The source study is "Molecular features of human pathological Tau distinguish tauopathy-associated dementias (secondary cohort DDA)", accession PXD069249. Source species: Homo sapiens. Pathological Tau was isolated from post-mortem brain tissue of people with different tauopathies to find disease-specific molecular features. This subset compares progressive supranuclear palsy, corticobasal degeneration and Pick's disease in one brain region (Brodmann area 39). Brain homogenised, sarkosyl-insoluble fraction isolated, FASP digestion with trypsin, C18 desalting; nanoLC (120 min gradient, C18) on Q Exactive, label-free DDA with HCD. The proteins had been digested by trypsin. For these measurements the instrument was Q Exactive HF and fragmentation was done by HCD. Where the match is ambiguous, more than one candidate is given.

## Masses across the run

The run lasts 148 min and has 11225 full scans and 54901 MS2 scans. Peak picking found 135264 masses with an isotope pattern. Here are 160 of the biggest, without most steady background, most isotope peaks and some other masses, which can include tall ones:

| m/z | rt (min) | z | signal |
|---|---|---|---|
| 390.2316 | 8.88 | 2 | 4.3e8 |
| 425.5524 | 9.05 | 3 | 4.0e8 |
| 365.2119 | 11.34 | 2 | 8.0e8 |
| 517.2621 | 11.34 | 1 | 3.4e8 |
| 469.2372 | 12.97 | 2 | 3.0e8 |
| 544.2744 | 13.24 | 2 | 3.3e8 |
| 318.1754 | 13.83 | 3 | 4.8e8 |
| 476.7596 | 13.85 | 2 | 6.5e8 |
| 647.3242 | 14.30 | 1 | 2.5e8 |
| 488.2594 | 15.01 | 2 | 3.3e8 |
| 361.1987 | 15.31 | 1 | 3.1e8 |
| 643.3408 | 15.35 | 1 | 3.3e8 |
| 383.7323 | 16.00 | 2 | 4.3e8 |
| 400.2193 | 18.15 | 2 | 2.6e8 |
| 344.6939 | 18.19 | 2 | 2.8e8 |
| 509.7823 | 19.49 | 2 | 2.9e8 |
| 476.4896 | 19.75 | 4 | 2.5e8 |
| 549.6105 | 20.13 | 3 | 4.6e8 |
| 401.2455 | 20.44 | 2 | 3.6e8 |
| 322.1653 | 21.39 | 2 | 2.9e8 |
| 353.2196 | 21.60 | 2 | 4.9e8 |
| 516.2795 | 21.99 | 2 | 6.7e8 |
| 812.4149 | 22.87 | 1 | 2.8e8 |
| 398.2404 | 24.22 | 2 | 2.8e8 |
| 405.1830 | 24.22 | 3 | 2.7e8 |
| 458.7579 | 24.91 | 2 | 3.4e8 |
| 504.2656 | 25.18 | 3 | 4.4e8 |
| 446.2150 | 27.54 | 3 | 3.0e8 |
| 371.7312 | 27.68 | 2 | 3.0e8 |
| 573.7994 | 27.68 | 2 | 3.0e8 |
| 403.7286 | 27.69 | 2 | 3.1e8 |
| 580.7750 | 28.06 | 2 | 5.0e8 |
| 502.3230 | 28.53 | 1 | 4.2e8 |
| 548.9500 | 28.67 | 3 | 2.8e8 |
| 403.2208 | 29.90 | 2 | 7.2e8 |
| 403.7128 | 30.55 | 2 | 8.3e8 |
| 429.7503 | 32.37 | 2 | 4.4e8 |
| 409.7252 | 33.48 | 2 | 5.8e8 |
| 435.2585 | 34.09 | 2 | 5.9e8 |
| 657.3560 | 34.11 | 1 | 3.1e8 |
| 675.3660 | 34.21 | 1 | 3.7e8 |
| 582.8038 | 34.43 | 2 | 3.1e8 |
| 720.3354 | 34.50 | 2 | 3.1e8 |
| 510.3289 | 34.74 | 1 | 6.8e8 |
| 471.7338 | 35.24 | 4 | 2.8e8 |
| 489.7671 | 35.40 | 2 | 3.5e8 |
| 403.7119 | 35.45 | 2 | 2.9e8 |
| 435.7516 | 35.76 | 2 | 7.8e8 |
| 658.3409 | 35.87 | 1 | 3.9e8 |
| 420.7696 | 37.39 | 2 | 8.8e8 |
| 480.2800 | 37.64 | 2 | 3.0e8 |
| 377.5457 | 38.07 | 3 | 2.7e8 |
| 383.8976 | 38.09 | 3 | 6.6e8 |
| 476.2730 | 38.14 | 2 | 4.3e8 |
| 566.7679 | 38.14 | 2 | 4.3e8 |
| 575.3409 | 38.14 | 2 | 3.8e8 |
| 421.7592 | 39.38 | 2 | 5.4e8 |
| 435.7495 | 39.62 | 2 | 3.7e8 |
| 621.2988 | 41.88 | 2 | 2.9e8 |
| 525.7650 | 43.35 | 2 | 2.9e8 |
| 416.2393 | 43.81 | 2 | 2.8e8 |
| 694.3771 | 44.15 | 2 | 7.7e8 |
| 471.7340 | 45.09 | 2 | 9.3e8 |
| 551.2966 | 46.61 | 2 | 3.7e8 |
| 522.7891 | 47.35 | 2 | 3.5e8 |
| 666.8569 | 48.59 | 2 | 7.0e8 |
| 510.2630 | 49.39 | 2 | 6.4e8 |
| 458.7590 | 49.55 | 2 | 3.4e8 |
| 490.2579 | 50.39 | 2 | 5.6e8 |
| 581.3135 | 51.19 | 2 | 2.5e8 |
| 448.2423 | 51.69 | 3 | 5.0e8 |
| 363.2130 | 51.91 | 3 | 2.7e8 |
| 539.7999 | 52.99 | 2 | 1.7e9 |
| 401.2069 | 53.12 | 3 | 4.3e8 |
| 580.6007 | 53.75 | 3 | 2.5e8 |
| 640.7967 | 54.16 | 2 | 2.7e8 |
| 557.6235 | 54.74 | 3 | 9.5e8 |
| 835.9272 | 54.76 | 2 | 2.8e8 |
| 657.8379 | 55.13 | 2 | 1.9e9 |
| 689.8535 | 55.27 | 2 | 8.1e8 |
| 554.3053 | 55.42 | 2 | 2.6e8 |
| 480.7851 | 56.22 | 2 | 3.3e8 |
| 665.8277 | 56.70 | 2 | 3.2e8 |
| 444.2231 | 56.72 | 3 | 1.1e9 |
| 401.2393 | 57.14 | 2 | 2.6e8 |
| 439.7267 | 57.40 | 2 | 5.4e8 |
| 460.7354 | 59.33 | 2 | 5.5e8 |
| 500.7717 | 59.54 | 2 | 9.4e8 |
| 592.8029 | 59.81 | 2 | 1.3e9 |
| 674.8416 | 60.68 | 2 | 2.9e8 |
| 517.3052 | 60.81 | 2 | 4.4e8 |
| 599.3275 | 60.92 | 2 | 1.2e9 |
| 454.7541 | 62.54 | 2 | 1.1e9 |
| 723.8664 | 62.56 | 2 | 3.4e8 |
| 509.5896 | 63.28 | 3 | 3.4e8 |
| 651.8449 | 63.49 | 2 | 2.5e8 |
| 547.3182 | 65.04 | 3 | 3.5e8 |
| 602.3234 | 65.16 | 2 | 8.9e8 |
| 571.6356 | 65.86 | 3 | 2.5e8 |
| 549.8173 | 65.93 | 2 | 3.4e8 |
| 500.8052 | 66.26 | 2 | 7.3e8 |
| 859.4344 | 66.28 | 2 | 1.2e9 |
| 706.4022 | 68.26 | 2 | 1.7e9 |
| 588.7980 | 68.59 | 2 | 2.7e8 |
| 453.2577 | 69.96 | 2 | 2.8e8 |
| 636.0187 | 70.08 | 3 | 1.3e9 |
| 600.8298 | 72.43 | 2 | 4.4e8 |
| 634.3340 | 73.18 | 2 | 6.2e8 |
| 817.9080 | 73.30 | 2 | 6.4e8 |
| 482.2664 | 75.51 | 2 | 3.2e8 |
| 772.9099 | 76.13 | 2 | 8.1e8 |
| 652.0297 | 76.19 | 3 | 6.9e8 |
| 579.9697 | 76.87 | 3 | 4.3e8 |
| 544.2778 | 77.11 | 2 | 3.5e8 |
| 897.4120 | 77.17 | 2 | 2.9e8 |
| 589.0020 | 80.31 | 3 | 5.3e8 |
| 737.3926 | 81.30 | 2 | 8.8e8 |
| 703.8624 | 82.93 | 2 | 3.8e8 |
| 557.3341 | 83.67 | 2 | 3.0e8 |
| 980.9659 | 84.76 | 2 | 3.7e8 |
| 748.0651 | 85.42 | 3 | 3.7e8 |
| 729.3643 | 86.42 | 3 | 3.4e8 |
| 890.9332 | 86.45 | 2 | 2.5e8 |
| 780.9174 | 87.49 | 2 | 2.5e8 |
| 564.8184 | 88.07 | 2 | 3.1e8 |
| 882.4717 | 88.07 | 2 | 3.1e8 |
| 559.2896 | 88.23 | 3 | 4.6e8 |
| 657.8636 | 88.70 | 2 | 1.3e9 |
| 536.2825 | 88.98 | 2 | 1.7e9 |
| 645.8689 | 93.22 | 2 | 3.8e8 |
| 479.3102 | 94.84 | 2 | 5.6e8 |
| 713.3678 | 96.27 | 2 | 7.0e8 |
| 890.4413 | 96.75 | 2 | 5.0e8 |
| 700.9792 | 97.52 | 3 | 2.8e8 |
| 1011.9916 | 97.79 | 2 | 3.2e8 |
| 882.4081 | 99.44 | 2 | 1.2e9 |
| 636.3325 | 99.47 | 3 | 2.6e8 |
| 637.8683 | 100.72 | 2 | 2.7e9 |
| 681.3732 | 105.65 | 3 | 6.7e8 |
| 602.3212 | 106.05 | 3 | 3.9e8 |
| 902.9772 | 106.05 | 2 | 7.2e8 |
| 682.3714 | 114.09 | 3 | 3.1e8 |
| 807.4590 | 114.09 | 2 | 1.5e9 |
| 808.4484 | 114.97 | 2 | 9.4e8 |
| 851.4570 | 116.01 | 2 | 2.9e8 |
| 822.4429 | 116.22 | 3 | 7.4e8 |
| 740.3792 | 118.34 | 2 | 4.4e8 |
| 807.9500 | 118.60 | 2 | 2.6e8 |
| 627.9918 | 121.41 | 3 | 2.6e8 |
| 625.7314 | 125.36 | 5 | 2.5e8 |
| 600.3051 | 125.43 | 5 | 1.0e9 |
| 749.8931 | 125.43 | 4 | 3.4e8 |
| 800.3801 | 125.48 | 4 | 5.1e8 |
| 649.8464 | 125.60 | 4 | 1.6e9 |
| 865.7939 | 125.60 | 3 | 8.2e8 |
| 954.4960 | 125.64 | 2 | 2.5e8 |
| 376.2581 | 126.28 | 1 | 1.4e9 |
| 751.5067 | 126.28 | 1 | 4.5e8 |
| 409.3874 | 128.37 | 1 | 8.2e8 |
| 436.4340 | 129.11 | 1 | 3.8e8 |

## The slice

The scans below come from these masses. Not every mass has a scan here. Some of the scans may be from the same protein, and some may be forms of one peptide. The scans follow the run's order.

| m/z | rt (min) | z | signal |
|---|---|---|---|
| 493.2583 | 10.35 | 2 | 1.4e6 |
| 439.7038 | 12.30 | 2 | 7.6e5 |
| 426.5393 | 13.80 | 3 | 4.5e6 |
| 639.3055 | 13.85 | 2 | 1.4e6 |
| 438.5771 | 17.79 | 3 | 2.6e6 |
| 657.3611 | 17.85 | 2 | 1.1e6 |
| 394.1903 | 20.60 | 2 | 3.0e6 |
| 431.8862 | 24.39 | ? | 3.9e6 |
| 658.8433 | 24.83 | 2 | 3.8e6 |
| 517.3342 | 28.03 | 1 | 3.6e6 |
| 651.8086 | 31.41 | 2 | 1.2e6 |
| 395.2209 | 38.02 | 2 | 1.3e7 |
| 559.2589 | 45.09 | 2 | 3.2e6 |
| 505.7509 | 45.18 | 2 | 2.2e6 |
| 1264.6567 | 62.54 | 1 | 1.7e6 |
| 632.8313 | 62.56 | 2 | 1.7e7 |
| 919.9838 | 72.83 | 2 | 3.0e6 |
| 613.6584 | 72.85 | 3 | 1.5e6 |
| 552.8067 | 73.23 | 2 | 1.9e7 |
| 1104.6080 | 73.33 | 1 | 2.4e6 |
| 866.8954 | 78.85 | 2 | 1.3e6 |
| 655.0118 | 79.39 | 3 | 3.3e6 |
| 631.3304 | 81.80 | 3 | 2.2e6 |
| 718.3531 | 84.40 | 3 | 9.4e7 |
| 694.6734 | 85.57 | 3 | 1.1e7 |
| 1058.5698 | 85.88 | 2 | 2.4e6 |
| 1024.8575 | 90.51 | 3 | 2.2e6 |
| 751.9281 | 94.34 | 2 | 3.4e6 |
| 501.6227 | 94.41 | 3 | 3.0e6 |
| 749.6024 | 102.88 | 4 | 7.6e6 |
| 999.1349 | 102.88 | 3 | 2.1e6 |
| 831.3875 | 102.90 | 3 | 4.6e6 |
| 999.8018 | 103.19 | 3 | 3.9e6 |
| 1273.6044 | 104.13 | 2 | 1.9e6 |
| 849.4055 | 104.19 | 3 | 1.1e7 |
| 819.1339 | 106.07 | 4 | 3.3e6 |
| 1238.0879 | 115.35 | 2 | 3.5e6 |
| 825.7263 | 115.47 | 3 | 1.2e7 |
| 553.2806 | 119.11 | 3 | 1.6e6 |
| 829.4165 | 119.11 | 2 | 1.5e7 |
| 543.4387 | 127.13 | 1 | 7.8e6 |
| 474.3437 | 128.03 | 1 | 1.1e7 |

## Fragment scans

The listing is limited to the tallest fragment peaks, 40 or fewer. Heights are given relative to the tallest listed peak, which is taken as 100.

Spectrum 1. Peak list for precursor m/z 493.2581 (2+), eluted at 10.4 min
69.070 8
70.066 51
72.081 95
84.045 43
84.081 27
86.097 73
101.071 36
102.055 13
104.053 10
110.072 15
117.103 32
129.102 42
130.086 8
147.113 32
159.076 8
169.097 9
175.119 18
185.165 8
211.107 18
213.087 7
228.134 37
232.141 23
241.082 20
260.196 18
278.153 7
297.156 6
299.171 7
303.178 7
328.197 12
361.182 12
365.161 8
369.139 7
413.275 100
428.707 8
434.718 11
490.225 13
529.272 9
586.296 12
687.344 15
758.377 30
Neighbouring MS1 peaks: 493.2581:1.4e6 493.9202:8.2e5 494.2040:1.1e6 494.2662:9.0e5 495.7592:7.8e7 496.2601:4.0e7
Peptide call: VQATGPEAGR
Estimated confidence: 0.99
Ion assignments: 70.066 (imm(P)), 72.081 (imm(V)), 84.045 (imm(E-H2O)), 101.071 (imm(Q)), 102.055 (imm(E)), 175.119 (y1), 211.107 (b2-NH3), 228.134 (b2), 232.141 (y2), 299.171 (b3), 303.178 (y3), 434.718 (y9-H2O++), 529.272 (y5), 586.296 (y6), 687.344 (y7), 758.377 (y8)

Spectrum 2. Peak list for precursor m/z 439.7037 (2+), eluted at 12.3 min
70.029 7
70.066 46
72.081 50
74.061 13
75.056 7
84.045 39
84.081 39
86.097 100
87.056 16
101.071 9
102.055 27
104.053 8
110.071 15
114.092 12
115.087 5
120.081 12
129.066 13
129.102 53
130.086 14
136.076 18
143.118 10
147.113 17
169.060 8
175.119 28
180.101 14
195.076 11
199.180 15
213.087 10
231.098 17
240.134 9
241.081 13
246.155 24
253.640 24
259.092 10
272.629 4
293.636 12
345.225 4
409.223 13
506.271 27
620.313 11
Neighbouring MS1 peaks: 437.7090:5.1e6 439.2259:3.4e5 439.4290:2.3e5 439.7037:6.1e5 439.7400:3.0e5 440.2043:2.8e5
Peptide call: EENPYAR
Estimated confidence: 0.98
Ion assignments: 70.066 (imm(P)), 84.045 (imm(E-H2O)), 87.056 (imm(N)), 102.055 (a1), 136.076 (imm(Y)), 175.119 (y1), 231.098 (a2), 241.081 (b2-H2O), 246.155 (y2), 253.640 (y4++), 259.092 (b2), 409.223 (y3), 506.271 (y4), 620.313 (y5)

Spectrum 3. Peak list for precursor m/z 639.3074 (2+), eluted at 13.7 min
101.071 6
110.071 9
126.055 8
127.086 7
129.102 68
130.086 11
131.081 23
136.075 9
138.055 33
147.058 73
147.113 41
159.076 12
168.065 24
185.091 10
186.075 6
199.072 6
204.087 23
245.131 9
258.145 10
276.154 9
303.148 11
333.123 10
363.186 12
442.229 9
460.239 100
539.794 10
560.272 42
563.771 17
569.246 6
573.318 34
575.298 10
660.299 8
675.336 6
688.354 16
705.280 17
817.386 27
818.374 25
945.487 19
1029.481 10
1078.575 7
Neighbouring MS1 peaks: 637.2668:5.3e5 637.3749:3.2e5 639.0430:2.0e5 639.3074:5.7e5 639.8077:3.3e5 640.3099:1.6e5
Peptide call: SAC(pam)KEDIPSEK
Estimated confidence: 0.90
Ion assignments: 129.102 (y1-H2O), 130.086 (y1-NH3), 131.081 (a2), 147.113 (y1), 159.076 (b2), 185.091 (PS internal), 258.145 (y2-H2O), 276.154 (y2), 303.148 (C(pam)K internal), 333.123 (b3), 363.186 (y3), 442.229 (y4-H2O), 460.239 (y4), 560.272 (y9++), 573.318 (y5), 688.354 (y6), 705.280 (b6), 817.386 (y7), 818.374 (b7), 945.487 (y8)

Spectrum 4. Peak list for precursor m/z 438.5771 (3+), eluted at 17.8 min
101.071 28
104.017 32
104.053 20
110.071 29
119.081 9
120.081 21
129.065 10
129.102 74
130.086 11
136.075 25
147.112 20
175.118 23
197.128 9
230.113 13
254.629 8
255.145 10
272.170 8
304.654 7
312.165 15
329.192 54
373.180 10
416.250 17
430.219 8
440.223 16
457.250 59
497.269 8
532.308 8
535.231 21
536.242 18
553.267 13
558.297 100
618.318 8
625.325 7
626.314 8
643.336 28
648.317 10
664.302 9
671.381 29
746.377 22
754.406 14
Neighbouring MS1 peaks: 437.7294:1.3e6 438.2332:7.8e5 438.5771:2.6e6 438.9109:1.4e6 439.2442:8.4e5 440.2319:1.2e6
Peptide call: VKDATQITQGPR
Estimated confidence: 0.95
Ion assignments: 101.071 (imm(Q)), 175.118 (y1), 230.113 (TQ internal), 255.145 (y2-NH3), 272.170 (y2), 312.165 (y3-NH3), 329.192 (y3), 440.223 (y4-NH3), 457.250 (y4), 497.269 (b5-H2O), 558.297 (y5), 625.325 (b6-H2O), 626.314 (b6-NH3), 643.336 (b6), 671.381 (y6)

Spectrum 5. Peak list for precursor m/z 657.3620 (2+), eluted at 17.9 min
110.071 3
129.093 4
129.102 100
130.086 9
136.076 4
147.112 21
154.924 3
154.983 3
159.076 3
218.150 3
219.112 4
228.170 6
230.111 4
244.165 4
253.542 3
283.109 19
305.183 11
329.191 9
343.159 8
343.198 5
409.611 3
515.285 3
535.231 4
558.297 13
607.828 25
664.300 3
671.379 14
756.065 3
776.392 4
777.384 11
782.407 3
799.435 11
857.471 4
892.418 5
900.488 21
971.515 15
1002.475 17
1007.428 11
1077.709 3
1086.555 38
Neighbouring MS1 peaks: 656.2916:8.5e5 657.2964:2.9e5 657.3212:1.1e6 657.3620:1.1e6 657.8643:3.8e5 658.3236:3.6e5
Same neutral mass as scan 4, at another charge and at about the same time. Shared peaks include that scan's y3, y5 and y6.
Peptide call: VKDATQITQGPR
Estimated confidence: 0.99
Ion assignments: 228.170 (b2), 329.191 (y3), 343.198 (b3), 515.285 (b5), 558.297 (y5), 607.828 (y11++), 671.379 (y6), 782.407 (y7-NH3), 799.435 (y7), 857.471 (b8), 900.488 (y8), 971.515 (y9), 1086.555 (y10)

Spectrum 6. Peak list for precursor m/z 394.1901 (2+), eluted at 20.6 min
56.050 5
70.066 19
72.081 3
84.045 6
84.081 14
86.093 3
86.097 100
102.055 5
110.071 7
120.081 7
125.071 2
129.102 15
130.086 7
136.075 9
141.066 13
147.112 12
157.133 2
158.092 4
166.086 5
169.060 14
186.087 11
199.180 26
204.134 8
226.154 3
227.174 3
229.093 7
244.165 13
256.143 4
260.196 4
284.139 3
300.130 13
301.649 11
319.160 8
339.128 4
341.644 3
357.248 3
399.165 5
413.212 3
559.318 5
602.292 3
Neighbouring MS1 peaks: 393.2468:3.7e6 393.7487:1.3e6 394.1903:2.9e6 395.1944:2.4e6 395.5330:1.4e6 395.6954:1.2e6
Peptide call: ANPWDGK
Estimated confidence: 0.95
Ion assignments: 70.066 (imm(P)), 84.081 (imm(K-NH3)), 129.102 (y1-H2O), 130.086 (y1-NH3), 147.112 (y1), 158.092 (a2), 169.060 (b2-NH3), 186.087 (b2), 204.134 (y2), 301.649 (y5++), 319.160 (y3), 399.165 (PWD internal), 602.292 (y5)

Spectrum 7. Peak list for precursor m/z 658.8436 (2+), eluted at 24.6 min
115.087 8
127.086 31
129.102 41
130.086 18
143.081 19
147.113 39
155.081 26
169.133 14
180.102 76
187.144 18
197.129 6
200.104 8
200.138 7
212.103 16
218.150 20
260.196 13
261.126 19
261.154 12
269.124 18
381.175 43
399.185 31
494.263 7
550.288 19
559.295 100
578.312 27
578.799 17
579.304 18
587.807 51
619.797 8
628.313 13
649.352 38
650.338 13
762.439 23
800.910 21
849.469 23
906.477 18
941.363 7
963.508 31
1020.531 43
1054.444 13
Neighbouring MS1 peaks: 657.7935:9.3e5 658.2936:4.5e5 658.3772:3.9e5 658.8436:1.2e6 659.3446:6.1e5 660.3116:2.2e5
Peptide call: AAGPGGGSLASSSVAK
Estimated confidence: 0.99
Ion assignments: 115.087 (a2), 127.086 (GP-CO internal), 129.102 (y1-H2O), 130.086 (y1-NH3), 143.081 (b2), 147.113 (y1), 155.081 (GP internal), 200.104 (b3), 200.138 (y2-H2O), 212.103 (GPG internal), 218.150 (y2), 269.124 (GPGG internal), 550.288 (y13-H2O++), 559.295 (y13++), 578.312 (y6), 578.799 (y14-H2O++), 579.304 (y14-H2O++ isotope), 587.807 (y14++), 649.352 (y7), 762.439 (y8), 849.469 (y9), 963.508 (y11), 1020.531 (y12)

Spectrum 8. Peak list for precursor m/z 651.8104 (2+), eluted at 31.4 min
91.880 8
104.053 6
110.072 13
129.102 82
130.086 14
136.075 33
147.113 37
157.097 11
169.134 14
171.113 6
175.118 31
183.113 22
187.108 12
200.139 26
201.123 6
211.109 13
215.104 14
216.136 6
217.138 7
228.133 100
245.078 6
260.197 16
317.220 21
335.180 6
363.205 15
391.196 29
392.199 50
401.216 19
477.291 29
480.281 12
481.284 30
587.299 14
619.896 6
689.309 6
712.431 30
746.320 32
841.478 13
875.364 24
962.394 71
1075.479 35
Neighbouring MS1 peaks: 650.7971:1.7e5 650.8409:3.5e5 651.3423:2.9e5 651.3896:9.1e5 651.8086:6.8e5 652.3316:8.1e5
Peptide call: INISEGNC(pam)PER
Estimated confidence: 0.75
Ion assignments: 175.118 (y1), 200.139 (a2), 211.109 (b2-NH3), 228.133 (b2), 401.216 (y3), 746.320 (y6), 875.364 (y7), 962.394 (y8), 1075.479 (y9)

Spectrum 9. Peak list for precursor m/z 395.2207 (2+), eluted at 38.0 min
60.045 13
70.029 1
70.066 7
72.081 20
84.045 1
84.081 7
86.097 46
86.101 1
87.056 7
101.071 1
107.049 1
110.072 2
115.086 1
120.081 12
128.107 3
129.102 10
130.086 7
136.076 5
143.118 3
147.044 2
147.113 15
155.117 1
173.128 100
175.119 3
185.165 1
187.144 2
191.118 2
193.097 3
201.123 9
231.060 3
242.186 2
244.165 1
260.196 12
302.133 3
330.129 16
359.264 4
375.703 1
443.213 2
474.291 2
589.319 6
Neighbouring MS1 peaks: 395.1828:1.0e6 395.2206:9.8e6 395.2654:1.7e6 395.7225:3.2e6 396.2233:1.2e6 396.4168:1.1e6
Peptide call: SLDDVIK
Estimated confidence: 0.95
Ion assignments: 60.045 (a1), 72.081 (imm(V)), 84.081 (imm(K-NH3)), 86.097 (imm(L/I)), 129.102 (y1-H2O), 130.086 (y1-NH3), 147.113 (y1), 173.128 (a2), 201.123 (b2), 231.060 (DD internal), 242.186 (y2-H2O), 260.196 (y2), 330.129 (DDV internal), 359.264 (y3), 443.213 (LDDV internal), 474.291 (y4), 589.319 (y5)

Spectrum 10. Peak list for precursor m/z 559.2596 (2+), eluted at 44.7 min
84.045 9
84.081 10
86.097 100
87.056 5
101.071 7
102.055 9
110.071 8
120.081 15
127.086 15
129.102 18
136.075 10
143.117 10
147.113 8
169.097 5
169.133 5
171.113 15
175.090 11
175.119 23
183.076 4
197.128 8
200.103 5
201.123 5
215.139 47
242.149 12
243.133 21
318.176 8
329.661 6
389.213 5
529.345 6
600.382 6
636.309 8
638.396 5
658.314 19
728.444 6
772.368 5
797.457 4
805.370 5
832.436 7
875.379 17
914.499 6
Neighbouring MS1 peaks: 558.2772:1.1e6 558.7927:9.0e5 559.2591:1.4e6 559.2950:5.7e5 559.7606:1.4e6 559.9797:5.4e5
Peptide call: LECGGGPWGNK
Estimated confidence: 0.90
Ion assignments: 84.045 (imm(E-H2O)), 84.081 (imm(K-NH3)), 86.097 (imm(L/I)), 87.056 (imm(N)), 102.055 (imm(E)), 129.102 (y1-H2O), 147.113 (y1), 215.139 (a2), 243.133 (b2), 318.176 (y3), 772.368 (y8), 875.379 (y9)

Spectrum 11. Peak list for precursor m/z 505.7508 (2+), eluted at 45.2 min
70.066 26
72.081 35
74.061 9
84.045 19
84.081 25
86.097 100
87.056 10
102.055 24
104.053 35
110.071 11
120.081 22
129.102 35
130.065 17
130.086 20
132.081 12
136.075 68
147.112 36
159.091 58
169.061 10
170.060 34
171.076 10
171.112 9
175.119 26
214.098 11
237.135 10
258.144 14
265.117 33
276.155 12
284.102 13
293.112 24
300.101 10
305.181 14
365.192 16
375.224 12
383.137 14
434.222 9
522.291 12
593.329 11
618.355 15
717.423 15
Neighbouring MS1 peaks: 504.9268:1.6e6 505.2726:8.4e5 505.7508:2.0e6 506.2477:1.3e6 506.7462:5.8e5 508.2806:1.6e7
Peptide call: WNYIEGTK
Estimated confidence: 0.90
Ion assignments: 74.061 (imm(T)), 84.045 (imm(E-H2O)), 84.081 (imm(K-NH3)), 86.097 (imm(L/I)), 87.056 (imm(N)), 102.055 (imm(E)), 129.102 (y1-H2O), 130.086 (y1-NH3), 136.075 (imm(Y)), 147.112 (y1), 159.091 (imm(W)), 284.102 (b2-NH3), 305.181 (y3), 434.222 (y4)

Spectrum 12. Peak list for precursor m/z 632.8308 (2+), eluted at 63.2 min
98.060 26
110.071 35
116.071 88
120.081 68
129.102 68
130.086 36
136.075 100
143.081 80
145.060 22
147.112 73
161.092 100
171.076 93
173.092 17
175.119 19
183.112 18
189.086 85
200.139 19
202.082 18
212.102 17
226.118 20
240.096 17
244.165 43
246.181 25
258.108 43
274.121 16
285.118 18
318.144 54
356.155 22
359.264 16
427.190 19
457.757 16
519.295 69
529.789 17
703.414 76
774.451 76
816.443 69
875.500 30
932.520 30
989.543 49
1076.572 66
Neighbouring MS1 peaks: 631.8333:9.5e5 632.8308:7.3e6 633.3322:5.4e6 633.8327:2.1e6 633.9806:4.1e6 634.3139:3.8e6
Peptide call: STSGGTAALGCLVK
Estimated confidence: 0.99
Ion assignments: 129.102 (y1-H2O), 130.086 (y1-NH3), 143.081 (AA internal), 145.060 (SG internal), 147.112 (y1), 161.092 (a2), 171.076 (b2-H2O), 173.092 (TA internal), 189.086 (b2), 202.082 (SGG internal), 246.181 (y2), 258.108 (b3-H2O), 274.121 (LGC internal), 359.264 (y3), 457.757 (y10-H2O++), 519.295 (y5), 529.789 (y12-H2O++), 703.414 (y7), 774.451 (y8), 875.500 (y9), 932.520 (y10), 989.543 (y11), 1076.572 (y12)

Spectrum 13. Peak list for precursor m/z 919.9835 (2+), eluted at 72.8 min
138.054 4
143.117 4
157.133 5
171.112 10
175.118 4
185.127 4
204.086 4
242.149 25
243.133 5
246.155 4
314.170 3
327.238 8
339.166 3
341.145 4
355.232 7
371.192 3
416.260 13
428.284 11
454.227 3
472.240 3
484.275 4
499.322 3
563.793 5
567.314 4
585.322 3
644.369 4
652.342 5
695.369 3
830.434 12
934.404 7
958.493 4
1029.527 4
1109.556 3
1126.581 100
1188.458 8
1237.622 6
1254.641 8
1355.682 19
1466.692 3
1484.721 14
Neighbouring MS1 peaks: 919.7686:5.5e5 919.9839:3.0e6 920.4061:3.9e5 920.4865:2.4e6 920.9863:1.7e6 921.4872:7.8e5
Peptide call: AVAIETQPAQGELDAVAR
Estimated confidence: 0.99
Ion assignments: 143.117 (a2), 157.133 (AI-CO internal), 171.112 (b2), 175.118 (y1), 185.127 (AI internal), 242.149 (b3), 243.133 (IE internal), 246.155 (y2), 314.170 (AIE internal), 327.238 (a4), 355.232 (b4), 416.260 (y4), 472.240 (IETQ internal), 484.275 (b5), 563.793 (y11++), 567.314 (b6-H2O), 585.322 (b6), 644.369 (y6), 695.369 (b7-H2O), 830.434 (y8), 958.493 (y9), 1029.527 (y10), 1109.556 (y11-NH3), 1126.581 (y11), 1237.622 (y12-NH3), 1254.641 (y12), 1355.682 (y13), 1484.721 (y14)

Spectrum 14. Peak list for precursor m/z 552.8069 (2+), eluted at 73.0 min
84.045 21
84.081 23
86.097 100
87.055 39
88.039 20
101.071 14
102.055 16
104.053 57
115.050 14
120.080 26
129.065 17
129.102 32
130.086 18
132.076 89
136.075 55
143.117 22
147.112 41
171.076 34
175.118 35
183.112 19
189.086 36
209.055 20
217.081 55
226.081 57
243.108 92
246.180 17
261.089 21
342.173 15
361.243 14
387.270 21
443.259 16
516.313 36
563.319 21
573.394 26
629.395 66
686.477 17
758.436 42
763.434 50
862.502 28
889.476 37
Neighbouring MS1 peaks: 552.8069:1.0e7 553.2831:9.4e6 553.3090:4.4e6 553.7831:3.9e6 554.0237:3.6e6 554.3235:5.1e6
Peptide call: NQVSLTCLVK
Estimated confidence: 0.99
Ion assignments: 84.045 (imm(Q-NH3)), 84.081 (imm(K-NH3)), 86.097 (imm(L/I)), 87.055 (a1), 101.071 (imm(Q)), 129.102 (y1-H2O), 130.086 (y1-NH3), 147.112 (y1), 226.081 (b2-NH3), 243.108 (b2), 246.180 (y2), 342.173 (b3), 563.319 (y5), 763.434 (y7), 862.502 (y8)

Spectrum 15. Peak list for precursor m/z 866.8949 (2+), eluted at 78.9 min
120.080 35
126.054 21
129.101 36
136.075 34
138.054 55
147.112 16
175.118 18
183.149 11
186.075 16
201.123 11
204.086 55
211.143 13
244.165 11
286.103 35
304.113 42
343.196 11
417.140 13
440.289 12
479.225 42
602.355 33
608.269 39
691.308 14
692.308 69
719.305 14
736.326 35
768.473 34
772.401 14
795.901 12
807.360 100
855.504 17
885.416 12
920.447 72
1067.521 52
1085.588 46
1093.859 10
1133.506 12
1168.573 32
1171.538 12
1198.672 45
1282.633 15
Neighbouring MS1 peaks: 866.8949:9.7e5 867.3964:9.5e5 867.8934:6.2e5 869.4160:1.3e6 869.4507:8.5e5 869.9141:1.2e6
Peptide call: TSDFNTFLAQEGC(pam)TK
Estimated confidence: 0.70
Ion assignments: 120.080 (imm(F)), 129.101 (y1-H2O), 147.112 (y1), 286.103 (b3-H2O), 304.113 (b3), 479.225 (y4), 608.269 (y5), 719.305 (y6-NH3), 736.326 (y6), 807.360 (y7), 920.447 (y8), 1067.521 (y9), 1168.573 (y10)

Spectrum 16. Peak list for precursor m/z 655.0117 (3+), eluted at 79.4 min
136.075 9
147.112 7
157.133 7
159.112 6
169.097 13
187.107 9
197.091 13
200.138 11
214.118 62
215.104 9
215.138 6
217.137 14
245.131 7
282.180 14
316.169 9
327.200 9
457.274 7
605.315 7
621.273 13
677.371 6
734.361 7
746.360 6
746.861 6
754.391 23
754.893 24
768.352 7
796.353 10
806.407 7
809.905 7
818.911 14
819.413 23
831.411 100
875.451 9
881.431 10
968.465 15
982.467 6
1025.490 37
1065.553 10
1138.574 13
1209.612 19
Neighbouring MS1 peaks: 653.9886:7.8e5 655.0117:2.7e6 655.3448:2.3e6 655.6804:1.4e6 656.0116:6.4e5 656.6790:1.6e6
Peptide call: VNIEGGAIALGHPLGASGC(pam)R
Estimated confidence: 0.65
Ion assignments: 197.091 (b2-NH3), 214.118 (b2), 327.200 (b3), 605.315 (y12++), 621.273 (y6), 734.361 (y7), 754.391 (y16++), 754.893 (y16++ isotope), 809.905 (y17-H2O++), 818.911 (y17++), 819.413 (y17++ isotope), 831.411 (y8), 875.451 (y18++), 968.465 (y9), 1025.490 (y10), 1138.574 (y11), 1209.612 (y12)

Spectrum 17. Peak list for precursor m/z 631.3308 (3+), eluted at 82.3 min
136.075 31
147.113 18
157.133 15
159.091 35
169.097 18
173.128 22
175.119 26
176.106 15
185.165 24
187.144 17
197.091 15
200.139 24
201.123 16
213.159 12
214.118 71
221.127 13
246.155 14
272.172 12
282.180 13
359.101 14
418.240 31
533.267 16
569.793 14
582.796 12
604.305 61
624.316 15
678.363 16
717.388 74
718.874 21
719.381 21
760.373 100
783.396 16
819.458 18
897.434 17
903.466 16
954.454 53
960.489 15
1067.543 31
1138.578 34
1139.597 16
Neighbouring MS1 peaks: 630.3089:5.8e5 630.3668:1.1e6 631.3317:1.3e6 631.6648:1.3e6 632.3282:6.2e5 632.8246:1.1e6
Peptide call: VNIEGGAIALGHPLGASGCR
Estimated confidence: 0.90
Ion assignments: 175.119 (y1), 197.091 (b2-NH3), 214.118 (b2), 569.793 (y12++), 718.874 (y16++), 719.381 (y16++ isotope), 760.373 (y8), 783.396 (y17++), 897.434 (y9), 954.454 (y10), 1067.543 (y11), 1138.578 (y12)

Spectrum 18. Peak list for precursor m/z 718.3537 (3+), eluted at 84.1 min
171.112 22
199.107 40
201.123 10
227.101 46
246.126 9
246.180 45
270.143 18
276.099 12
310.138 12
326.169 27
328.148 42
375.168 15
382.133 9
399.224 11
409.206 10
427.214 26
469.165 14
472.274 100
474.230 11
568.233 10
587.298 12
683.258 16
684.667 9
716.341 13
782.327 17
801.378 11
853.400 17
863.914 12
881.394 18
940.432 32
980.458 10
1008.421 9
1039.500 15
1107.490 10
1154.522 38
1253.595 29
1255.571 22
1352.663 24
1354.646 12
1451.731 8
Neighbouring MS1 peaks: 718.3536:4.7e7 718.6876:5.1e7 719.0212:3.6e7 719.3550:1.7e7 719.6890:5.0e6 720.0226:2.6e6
Peptide call: TPEVTC(pam)VVVDVSHEDPEVK
Estimated confidence: 0.75
Ion assignments: 171.112 (a2), 199.107 (b2), 201.123 (VT internal), 227.101 (PE internal), 246.180 (y2), 276.099 (TC(pam) internal), 310.138 (b3-H2O), 326.169 (PEV internal), 328.148 (b3), 375.168 (VTC(pam) internal), 382.133 (HED internal), 399.224 (a4), 409.206 (b4-H2O), 427.214 (b4), 469.165 (SHED internal), 472.274 (y4), 587.298 (y5), 684.667 (y18+++), 716.341 (y6), 801.378 (b7), 853.400 (y7), 863.914 (y15++), 940.432 (y8), 1039.500 (y9), 1154.522 (y10), 1253.595 (y11), 1352.663 (y12), 1451.731 (y13)

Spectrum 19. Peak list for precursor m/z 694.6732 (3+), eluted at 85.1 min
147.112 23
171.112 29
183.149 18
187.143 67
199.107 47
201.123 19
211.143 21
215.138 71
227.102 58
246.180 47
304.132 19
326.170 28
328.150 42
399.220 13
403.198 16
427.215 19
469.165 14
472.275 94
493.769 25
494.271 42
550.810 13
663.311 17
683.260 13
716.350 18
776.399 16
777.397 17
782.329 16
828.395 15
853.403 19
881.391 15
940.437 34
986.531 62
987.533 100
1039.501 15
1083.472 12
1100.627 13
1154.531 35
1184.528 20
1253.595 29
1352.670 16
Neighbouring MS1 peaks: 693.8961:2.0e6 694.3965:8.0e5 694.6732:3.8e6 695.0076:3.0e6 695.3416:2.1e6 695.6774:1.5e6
Peptide call: TPEVTCVVVDVSHEDPEVK
Estimated confidence: 0.99
Ion assignments: 147.112 (y1), 171.112 (a2), 199.107 (b2), 246.180 (y2), 304.132 (VTC internal), 326.170 (PEV internal), 328.150 (b3), 399.220 (a4), 403.198 (VTCV internal), 427.215 (b4), 469.165 (SHED internal), 472.275 (y4), 716.350 (y6), 828.395 (y15++), 853.403 (y7), 940.437 (y8), 1039.501 (y9), 1154.531 (y10), 1253.595 (y11), 1352.670 (y12)

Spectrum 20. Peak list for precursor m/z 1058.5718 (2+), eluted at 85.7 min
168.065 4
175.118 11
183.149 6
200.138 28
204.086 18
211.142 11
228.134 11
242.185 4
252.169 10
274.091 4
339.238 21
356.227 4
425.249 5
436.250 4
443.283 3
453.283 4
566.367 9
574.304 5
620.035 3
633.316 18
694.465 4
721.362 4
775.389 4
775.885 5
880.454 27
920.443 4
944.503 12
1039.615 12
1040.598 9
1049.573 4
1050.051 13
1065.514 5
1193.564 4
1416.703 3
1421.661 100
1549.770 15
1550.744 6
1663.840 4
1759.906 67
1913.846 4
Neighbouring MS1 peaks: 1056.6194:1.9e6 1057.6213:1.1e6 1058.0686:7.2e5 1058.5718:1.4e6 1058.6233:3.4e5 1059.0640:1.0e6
Peptide call: none found

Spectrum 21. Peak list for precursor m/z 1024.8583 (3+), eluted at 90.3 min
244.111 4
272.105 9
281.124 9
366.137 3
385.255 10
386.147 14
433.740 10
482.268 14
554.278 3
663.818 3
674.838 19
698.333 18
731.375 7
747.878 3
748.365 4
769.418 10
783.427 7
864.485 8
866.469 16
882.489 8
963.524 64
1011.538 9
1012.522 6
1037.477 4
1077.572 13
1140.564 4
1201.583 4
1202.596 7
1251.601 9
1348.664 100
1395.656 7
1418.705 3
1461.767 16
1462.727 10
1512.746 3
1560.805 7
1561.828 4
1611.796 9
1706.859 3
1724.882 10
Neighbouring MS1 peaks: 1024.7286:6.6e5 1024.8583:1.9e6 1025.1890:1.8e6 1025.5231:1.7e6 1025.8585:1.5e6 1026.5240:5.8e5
Peptide call: ETVKPVEVEEGESVVLPC(pam)NPPPSAEPLR
Estimated confidence: 0.90
Ion assignments: 244.111 (PC(pam)-CO internal), 272.105 (PC(pam) internal), 385.255 (y3), 386.147 (PC(pam)N internal), 433.740 (y8++), 482.268 (y9++), 554.278 (PVEVE internal), 663.818 (b12++), 674.838 (y12++), 698.333 (b13-H2O++), 731.375 (y13++), 747.878 (b14-H2O++), 748.365 (b14-NH3++), 769.418 (y7), 783.427 (b7), 864.485 (b8-H2O), 866.469 (y8), 882.489 (b8), 963.524 (y9), 1011.538 (b9), 1077.572 (y10), 1140.564 (b10), 1201.583 (y22-NH3++), 1251.601 (y11), 1348.664 (y12), 1395.656 (b13-H2O), 1461.767 (y13), 1512.746 (b14), 1560.805 (y14), 1611.796 (b15), 1706.859 (b16-H2O), 1724.882 (b16)

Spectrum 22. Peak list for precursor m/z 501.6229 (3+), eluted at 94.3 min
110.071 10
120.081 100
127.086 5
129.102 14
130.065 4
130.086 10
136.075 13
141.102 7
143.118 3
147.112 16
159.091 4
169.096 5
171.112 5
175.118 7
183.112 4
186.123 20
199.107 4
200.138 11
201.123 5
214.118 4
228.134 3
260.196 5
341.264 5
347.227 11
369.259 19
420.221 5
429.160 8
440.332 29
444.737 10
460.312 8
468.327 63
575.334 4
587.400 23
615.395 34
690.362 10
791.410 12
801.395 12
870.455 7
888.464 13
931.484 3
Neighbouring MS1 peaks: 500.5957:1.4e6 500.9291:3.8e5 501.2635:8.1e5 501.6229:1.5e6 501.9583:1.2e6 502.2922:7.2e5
Peptide call: RLVVFPTDDISLK
Estimated confidence: 0.99
Ion assignments: 120.081 (imm(F)), 127.086 (b2-NH3++), 129.102 (y1-H2O), 130.086 (y1-NH3), 147.112 (y1), 171.112 (PT-CO internal), 183.112 (IS-H2O internal), 199.107 (PT internal), 201.123 (IS internal), 260.196 (y2), 341.264 (a3), 347.227 (y3), 369.259 (b3), 429.160 (PTDD internal), 440.332 (a4), 444.737 (y8++), 460.312 (y4), 468.327 (b4), 575.334 (y5), 587.400 (a5), 615.395 (b5), 690.362 (y6), 791.410 (y7), 870.455 (y8-H2O), 888.464 (y8)

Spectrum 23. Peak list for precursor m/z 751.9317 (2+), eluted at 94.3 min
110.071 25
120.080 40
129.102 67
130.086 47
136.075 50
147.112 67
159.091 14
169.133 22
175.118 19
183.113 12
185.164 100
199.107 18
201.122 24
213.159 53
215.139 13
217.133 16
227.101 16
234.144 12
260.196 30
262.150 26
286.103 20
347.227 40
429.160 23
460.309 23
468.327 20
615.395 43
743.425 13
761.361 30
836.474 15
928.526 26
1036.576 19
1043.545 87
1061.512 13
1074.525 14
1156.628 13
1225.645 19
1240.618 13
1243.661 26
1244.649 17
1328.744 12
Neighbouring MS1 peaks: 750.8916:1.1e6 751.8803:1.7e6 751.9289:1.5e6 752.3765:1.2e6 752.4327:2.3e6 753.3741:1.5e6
Same neutral mass as scan 22, at another charge and at about the same time. Shared peaks include scan 22's b4, b5, y1, y2, y3 and y4.
Peptide call: RLVVFPTDDISLK
Estimated confidence: 0.99
Ion assignments: 120.080 (imm(F)), 129.102 (y1-H2O), 130.086 (y1-NH3), 147.112 (y1), 183.113 (IS-H2O internal), 185.164 (LV-CO internal), 199.107 (PT internal), 201.122 (IS internal), 213.159 (LV internal), 260.196 (y2), 347.227 (y3), 429.160 (PTDD internal), 460.309 (y4), 468.327 (b4), 615.395 (b5), 928.526 (b8), 1043.545 (b9), 1156.628 (b10), 1225.645 (b11-H2O), 1243.661 (b11), 1328.744 (y12-H2O)

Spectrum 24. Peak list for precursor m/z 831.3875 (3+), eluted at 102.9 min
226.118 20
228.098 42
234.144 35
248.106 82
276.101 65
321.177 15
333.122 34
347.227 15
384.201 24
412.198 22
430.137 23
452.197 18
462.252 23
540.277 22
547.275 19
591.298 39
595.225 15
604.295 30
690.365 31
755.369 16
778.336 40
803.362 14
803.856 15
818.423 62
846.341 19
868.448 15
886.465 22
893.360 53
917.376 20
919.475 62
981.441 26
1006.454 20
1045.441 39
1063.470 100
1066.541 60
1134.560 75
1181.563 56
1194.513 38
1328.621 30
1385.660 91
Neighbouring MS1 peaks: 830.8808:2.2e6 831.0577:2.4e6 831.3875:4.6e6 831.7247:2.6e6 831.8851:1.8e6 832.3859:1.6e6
Peptide call: QAFTDVATGSLGQGLGAACGM(ox)AYTGK with an M+1 precursor
Estimated confidence: 0.30
Runners-up: QAFTDVATGSLGQ(deam)GLGAACGM(ox)AYTGK (0.20); Q(deam)AFTDVATGSLGQGLGAACGM(ox)AYTGK (0.05)
Ion assignments for the leading candidate: 846.341 (y8), 917.376 (y9), 981.441 (y11-CH4SO), 1045.441 (y11)

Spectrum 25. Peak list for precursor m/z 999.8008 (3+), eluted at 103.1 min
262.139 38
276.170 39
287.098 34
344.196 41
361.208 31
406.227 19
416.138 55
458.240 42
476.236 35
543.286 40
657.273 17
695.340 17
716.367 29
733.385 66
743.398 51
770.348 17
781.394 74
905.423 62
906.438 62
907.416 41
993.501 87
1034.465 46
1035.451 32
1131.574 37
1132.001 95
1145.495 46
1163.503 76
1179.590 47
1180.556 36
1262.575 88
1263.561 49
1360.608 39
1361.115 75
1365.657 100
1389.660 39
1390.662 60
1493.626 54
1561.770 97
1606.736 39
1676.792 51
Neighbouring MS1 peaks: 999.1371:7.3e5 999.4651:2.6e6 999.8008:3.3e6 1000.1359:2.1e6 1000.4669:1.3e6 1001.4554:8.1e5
Peptide call: KFPVFNPATEEELCQVEEGDKEDVDK with an M+2 precursor
Estimated confidence: 0.90
Ion assignments: 262.139 (y2), 276.170 (b2), 344.196 (FPV internal), 361.208 (y3), 458.240 (PVFN internal), 476.236 (y4), 657.273 (PATEEE internal), 695.340 (b12++), 716.367 (b6-NH3), 733.385 (y6), 905.423 (y8), 907.416 (y24+++), 1034.465 (y9), 1131.574 (b10), 1132.001 (b20++), 1145.495 (y10-H2O), 1163.503 (y10), 1262.575 (y11), 1360.608 (y24++), 1361.115 (y24++ isotope), 1389.660 (b12), 1390.662 (b12 isotope), 1493.626 (y13), 1606.736 (y14)

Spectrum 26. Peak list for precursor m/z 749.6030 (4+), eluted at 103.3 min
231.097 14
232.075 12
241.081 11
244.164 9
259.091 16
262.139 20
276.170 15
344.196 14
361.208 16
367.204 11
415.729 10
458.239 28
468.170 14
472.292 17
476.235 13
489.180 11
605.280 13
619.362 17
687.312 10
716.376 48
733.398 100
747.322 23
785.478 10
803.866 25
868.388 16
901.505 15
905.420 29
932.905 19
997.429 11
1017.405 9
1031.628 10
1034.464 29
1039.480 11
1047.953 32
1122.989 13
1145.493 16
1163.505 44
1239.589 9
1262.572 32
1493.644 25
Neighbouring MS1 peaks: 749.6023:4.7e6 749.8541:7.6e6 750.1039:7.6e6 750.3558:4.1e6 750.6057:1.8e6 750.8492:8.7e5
Peptide call: KFPVFNPATEEELCQVEEGDKEDVDK
Estimated confidence: 0.99
Ion assignments: 231.097 (TE internal), 232.075 (CQ internal), 241.081 (EE-H2O internal), 259.091 (EE internal), 262.139 (y2), 276.170 (b2), 344.196 (FPV internal), 361.208 (y3), 367.204 (b6++), 415.729 (b7++), 458.239 (PVFN internal), 472.292 (b4), 476.235 (y4), 489.180 (TEEE internal), 605.280 (y5), 619.362 (b5), 687.312 (y12-NH3++), 716.376 (b6-NH3), 733.398 (b6), 747.322 (y13++), 803.866 (y14++), 868.388 (y15++), 905.420 (y8), 932.905 (y16++), 997.429 (y17++), 1034.464 (y9), 1047.953 (y18++), 1145.493 (y10-H2O), 1163.505 (y10), 1262.572 (y11), 1493.644 (y13)

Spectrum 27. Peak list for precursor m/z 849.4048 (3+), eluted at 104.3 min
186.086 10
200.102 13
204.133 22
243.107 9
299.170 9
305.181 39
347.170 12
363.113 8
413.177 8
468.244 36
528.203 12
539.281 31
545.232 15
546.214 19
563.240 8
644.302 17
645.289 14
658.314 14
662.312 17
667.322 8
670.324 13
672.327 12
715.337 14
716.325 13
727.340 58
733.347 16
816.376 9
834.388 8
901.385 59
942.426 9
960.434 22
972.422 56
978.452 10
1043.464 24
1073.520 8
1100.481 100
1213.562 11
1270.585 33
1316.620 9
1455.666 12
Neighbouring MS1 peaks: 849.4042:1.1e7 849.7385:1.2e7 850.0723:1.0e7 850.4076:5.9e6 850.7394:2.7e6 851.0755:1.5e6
Peptide call: QAFTDVATGSLGQGLGAAC(pam)GMAYTGK
Estimated confidence: 0.90
Ion assignments: 186.086 (GQ internal), 200.102 (b2), 204.133 (y2), 243.107 (GQG internal), 299.170 (LGQ internal), 305.181 (y3), 347.170 (b3), 363.113 (C(pam)GM internal), 468.244 (y4), 539.281 (y5), 545.232 (b5-H2O), 546.214 (b5-NH3), 563.240 (b5), 644.302 (b6-H2O), 645.289 (b6-NH3), 662.312 (b6), 670.324 (y6), 715.337 (b7-H2O), 716.325 (b7-NH3), 727.340 (y7), 733.347 (b7), 834.388 (b8), 901.385 (y8), 960.434 (b10-H2O), 972.422 (y9), 978.452 (b10), 1043.464 (y10), 1073.520 (b11-H2O), 1100.481 (y11), 1213.562 (y12), 1270.585 (y13), 1455.666 (y15)

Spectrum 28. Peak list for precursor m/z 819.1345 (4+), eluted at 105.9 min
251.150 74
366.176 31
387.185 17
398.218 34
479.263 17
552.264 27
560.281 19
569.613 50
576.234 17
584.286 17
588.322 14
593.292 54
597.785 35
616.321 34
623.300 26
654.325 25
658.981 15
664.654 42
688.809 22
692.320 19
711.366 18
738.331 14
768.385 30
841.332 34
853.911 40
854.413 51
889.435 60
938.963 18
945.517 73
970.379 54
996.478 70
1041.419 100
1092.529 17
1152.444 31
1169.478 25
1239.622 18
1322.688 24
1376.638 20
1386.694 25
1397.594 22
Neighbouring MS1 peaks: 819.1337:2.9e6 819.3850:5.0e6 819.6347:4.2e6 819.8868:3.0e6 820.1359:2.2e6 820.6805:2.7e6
Peptide call: HIDIHPENTHILDGNAVDLQAECDAFEEK
Estimated confidence: 0.99
Ion assignments: 251.150 (b2), 366.176 (b3), 387.185 (y3-H2O), 479.263 (b4), 552.264 (y4), 569.613 (b15+++), 576.234 (y10-H2O++), 588.322 (a5), 593.292 (b16+++), 597.785 (b10++), 616.321 (b5), 623.300 (y5), 654.325 (b11++), 664.654 (b18+++), 738.331 (y6), 768.385 (b13++), 841.332 (y7), 853.911 (b15++), 854.413 (b15++ isotope), 889.435 (b16++), 938.963 (b17++), 970.379 (y8), 996.478 (b18++), 1041.419 (y9), 1152.444 (y10-NH3), 1169.478 (y10), 1397.594 (y12)

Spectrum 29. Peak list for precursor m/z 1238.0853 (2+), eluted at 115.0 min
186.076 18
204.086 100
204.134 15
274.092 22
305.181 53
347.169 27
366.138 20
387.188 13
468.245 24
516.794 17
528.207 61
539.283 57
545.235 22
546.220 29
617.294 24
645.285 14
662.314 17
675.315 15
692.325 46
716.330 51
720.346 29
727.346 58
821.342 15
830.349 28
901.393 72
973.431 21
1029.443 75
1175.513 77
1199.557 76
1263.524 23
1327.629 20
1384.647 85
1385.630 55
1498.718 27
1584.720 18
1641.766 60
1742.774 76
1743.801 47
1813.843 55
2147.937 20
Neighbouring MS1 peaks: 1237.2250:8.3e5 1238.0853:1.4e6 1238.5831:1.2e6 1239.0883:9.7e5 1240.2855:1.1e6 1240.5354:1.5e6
Relative to scan 27, the neutral mass is about 71.04 Da lighter. The peaks in common include that scan's b3, b6, y2, y3, y4, y5 and y7. Shifted by that mass: that scan's y8 to 830.349, y9 to 901.393, y11 to 1029.443, y13 to 1199.557, y15 to 1384.647.
Peptide call: QAFTDVATGSLGQGLGAACGMAYTGK
Estimated confidence: 0.99
Ion assignments: 204.134 (y2), 305.181 (y3), 347.169 (b3), 387.188 (TDVA internal), 468.245 (y4), 539.283 (y5), 545.235 (b5-H2O), 546.220 (b5-NH3), 645.285 (b6-NH3), 662.314 (b6), 716.330 (b7-NH3), 727.346 (y7), 830.349 (y8), 901.393 (y9), 1029.443 (y11), 1199.557 (y13), 1327.629 (y14), 1384.647 (y15), 1584.720 (y17), 1641.766 (y18), 1813.843 (y20)

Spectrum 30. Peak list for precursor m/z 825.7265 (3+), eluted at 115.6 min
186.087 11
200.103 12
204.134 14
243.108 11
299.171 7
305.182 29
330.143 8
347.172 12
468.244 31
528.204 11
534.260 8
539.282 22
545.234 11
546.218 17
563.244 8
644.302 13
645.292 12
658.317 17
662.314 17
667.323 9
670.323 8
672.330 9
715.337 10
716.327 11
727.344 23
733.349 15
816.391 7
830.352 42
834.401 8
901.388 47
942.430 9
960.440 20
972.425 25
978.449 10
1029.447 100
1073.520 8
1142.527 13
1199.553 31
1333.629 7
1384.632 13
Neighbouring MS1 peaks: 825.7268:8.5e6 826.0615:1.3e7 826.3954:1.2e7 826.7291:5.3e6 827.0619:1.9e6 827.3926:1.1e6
The same neutral mass as scan 29, in a different charge state. Recurring here: scan 29's y4, y5, y7, y8, y9, y11, y13 and y15.
Peptide call: QAFTDVATGSLGQGLGAACGMAYTGK
Estimated confidence: 0.99
Ion assignments: 186.087 (GQ internal), 200.103 (b2), 204.134 (y2), 243.108 (GQG internal), 299.171 (LGQ internal), 305.182 (y3), 330.143 (b3-NH3), 347.172 (b3), 468.244 (y4), 539.282 (y5), 545.234 (b5-H2O), 546.218 (b5-NH3), 563.244 (b5), 644.302 (b6-H2O), 645.292 (b6-NH3), 662.314 (b6), 670.323 (y6), 715.337 (b7-H2O), 716.327 (b7-NH3), 727.344 (y7), 733.349 (b7), 816.391 (b8-H2O), 830.352 (y8), 834.401 (b8), 901.388 (y9), 960.440 (b10-H2O), 972.425 (y10), 978.449 (b10), 1029.447 (y11), 1073.520 (b11-H2O), 1142.527 (y12), 1199.553 (y13), 1333.629 (b14), 1384.632 (y15)

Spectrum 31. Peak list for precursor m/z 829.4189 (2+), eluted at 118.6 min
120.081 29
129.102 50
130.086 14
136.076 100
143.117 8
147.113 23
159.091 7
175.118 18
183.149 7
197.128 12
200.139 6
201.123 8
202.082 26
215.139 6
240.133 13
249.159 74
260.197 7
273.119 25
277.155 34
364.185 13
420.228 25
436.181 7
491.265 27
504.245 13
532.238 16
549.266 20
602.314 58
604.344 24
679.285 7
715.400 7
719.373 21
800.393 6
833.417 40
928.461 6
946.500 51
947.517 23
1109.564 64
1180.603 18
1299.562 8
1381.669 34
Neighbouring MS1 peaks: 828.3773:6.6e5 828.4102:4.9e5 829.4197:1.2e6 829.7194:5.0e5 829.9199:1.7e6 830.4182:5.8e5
Peptide call: LYSNAYLNDLAGCIK
Estimated confidence: 0.99
Ion assignments: 129.102 (y1-H2O), 130.086 (y1-NH3), 136.076 (imm(Y)), 147.113 (y1), 202.082 (SN internal), 249.159 (a2), 260.197 (y2), 273.119 (SNA internal), 277.155 (b2), 364.185 (b3), 420.228 (y4), 436.181 (YSNA internal), 491.265 (y5), 532.238 (b5-NH3), 549.266 (b5), 604.344 (y6), 719.373 (y7), 833.417 (y8), 946.500 (y9), 1109.564 (y10), 1180.603 (y11), 1381.669 (y13)

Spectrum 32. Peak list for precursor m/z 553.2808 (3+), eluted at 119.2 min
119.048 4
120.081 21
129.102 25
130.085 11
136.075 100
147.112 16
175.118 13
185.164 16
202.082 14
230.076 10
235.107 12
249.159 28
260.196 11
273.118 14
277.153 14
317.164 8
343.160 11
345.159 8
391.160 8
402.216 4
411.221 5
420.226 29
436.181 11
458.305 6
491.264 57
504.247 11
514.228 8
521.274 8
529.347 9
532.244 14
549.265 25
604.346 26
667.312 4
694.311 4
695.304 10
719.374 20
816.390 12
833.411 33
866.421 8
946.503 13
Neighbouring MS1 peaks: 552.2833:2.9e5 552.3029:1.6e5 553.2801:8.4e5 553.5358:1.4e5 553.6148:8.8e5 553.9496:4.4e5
Same neutral mass as scan 31, in a different charge state. The peaks in common include scan 31's y1, y2, y4, y5, y6, y7, y8 and y9.
Peptide call: LYSNAYLNDLAGCIK
Estimated confidence: 0.99
Ion assignments: 129.102 (y1-H2O), 130.085 (y1-NH3), 136.075 (imm(Y)), 147.112 (y1), 202.082 (SN internal), 230.076 (ND internal), 235.107 (AY internal), 249.159 (a2), 260.196 (y2), 273.118 (SNA internal), 277.153 (b2), 343.160 (LND internal), 345.159 (LAGC internal), 402.216 (y4-H2O), 420.226 (y4), 436.181 (YSNA internal), 491.264 (y5), 532.244 (b5-NH3), 549.265 (b5), 604.346 (y6), 694.311 (b6-H2O), 695.304 (b6-NH3), 719.374 (y7), 816.390 (y8-NH3), 833.411 (y8), 946.503 (y9)

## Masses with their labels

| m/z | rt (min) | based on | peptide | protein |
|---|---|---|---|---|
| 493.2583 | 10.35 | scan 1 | VQATGPEAGR | MAP6 |
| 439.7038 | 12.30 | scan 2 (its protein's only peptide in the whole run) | EENPYAR | PTTG1IP (rests on one peptide) |
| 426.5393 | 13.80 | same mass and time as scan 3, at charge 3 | SAC(pam)KEDIPSEK | PEA15 |
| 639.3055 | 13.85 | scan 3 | SAC(pam)KEDIPSEK | PEA15 |
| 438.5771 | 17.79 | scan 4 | VKDATQITQGPR | L1CAM |
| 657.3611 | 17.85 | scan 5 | VKDATQITQGPR | L1CAM |
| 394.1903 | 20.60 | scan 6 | ANPWDGK | AKR7A2 |
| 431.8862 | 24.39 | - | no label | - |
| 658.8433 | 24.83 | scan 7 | AAGPGGGSLASSSVAK | AMER2 |
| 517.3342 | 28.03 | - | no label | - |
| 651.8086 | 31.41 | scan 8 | INISEGNC(pam)PER (uncertain) | PCBP1 (or a close relative), if the peptide is right |
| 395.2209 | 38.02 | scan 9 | SLDDVIK | ALDH1A1 |
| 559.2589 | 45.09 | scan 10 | LECGGGPWGNK | ALDH1A1 |
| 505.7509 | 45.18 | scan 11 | WNYIEGTK | CNDP1 |
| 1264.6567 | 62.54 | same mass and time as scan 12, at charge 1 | STSGGTAALGCLVK | Immunoglobulin gamma-1 heavy chain (P0DOX5) (or a close relative) |
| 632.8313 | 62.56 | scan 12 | STSGGTAALGCLVK | Immunoglobulin gamma-1 heavy chain (P0DOX5) (or a close relative) |
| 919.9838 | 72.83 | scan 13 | AVAIETQPAQGELDAVAR | MAP6 |
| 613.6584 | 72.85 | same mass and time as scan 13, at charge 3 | AVAIETQPAQGELDAVAR | MAP6 |
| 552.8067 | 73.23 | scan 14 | NQVSLTCLVK | Immunoglobulin gamma-1 heavy chain (P0DOX5) (or a close relative) |
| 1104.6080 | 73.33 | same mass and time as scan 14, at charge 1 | NQVSLTCLVK | Immunoglobulin gamma-1 heavy chain (P0DOX5) (or a close relative) |
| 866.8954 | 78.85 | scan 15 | TSDFNTFLAQEGC(pam)TK (uncertain) | CHORDC1, if the peptide is right |
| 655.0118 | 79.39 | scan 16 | VNIEGGAIALGHPLGASGC(pam)R (uncertain) | ACAT2, if the peptide is right |
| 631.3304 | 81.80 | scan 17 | VNIEGGAIALGHPLGASGCR | ACAT2 |
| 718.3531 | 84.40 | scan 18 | TPEVTC(pam)VVVDVSHEDPEVK (uncertain) | Immunoglobulin gamma-1 heavy chain (P0DOX5) (or a close relative), if the peptide is right |
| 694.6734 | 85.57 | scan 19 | TPEVTCVVVDVSHEDPEVK | Immunoglobulin gamma-1 heavy chain (P0DOX5) (or a close relative) |
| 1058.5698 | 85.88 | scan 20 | no label | - |
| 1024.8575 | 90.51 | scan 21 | ETVKPVEVEEGESVVLPC(pam)NPPPSAEPLR | L1CAM |
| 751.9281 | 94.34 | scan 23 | RLVVFPTDDISLK | L1CAM |
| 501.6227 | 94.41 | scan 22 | RLVVFPTDDISLK | L1CAM |
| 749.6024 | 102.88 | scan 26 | KFPVFNPATEEELCQVEEGDKEDVDK | ALDH1A1 |
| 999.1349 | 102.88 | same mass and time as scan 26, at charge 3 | KFPVFNPATEEELCQVEEGDKEDVDK | ALDH1A1 |
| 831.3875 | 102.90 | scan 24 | QAFTDVATGSLGQGLGAACGM(ox)AYTGK with an M+1 precursor (only a guess) | TKT, if the peptide is right |
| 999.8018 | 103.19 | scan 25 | KFPVFNPATEEELCQVEEGDKEDVDK with an M+2 precursor | ALDH1A1 |
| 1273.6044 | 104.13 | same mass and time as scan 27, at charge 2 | QAFTDVATGSLGQGLGAAC(pam)GMAYTGK | TKT |
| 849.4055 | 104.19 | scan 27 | QAFTDVATGSLGQGLGAAC(pam)GMAYTGK | TKT |
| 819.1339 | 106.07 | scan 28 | HIDIHPENTHILDGNAVDLQAECDAFEEK | GNPDA1 |
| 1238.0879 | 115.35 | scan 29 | QAFTDVATGSLGQGLGAACGMAYTGK | TKT |
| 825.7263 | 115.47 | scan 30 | QAFTDVATGSLGQGLGAACGMAYTGK | TKT |
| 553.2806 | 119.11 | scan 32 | LYSNAYLNDLAGCIK | ALDH1A1 |
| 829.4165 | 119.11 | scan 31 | LYSNAYLNDLAGCIK | ALDH1A1 |
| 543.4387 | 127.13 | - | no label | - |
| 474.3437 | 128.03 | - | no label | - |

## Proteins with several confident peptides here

- Scans 1 and 13: 2 peptides of Microtubule-associated protein 6 (MAP6, Q96JE9). These scans cover residues 64-81 and 268-277 of its 813 residues.
- Scans 4, 5, 21, 22 and 23: 3 peptides of Neural cell adhesion molecule L1 (L1CAM, P32004). These scans cover residues 44-56, 141-168 and 514-525 of its 1257 residues.
- Scans 9, 10, 25, 26, 31 and 32: 4 peptides of Aldehyde dehydrogenase 1A1 (ALDH1A1, P00352). These scans cover residues 37-62, 114-128, 368-378 and 413-419 of its 501 residues.
- Scans 12, 14 and 19: 3 peptides of Immunoglobulin gamma-1 heavy chain (P0DOX5). These scans cover residues 136-149, 258-276 and 363-372 of its 449 residues. Each could also come from a close relative. Scan 18 may belong here too.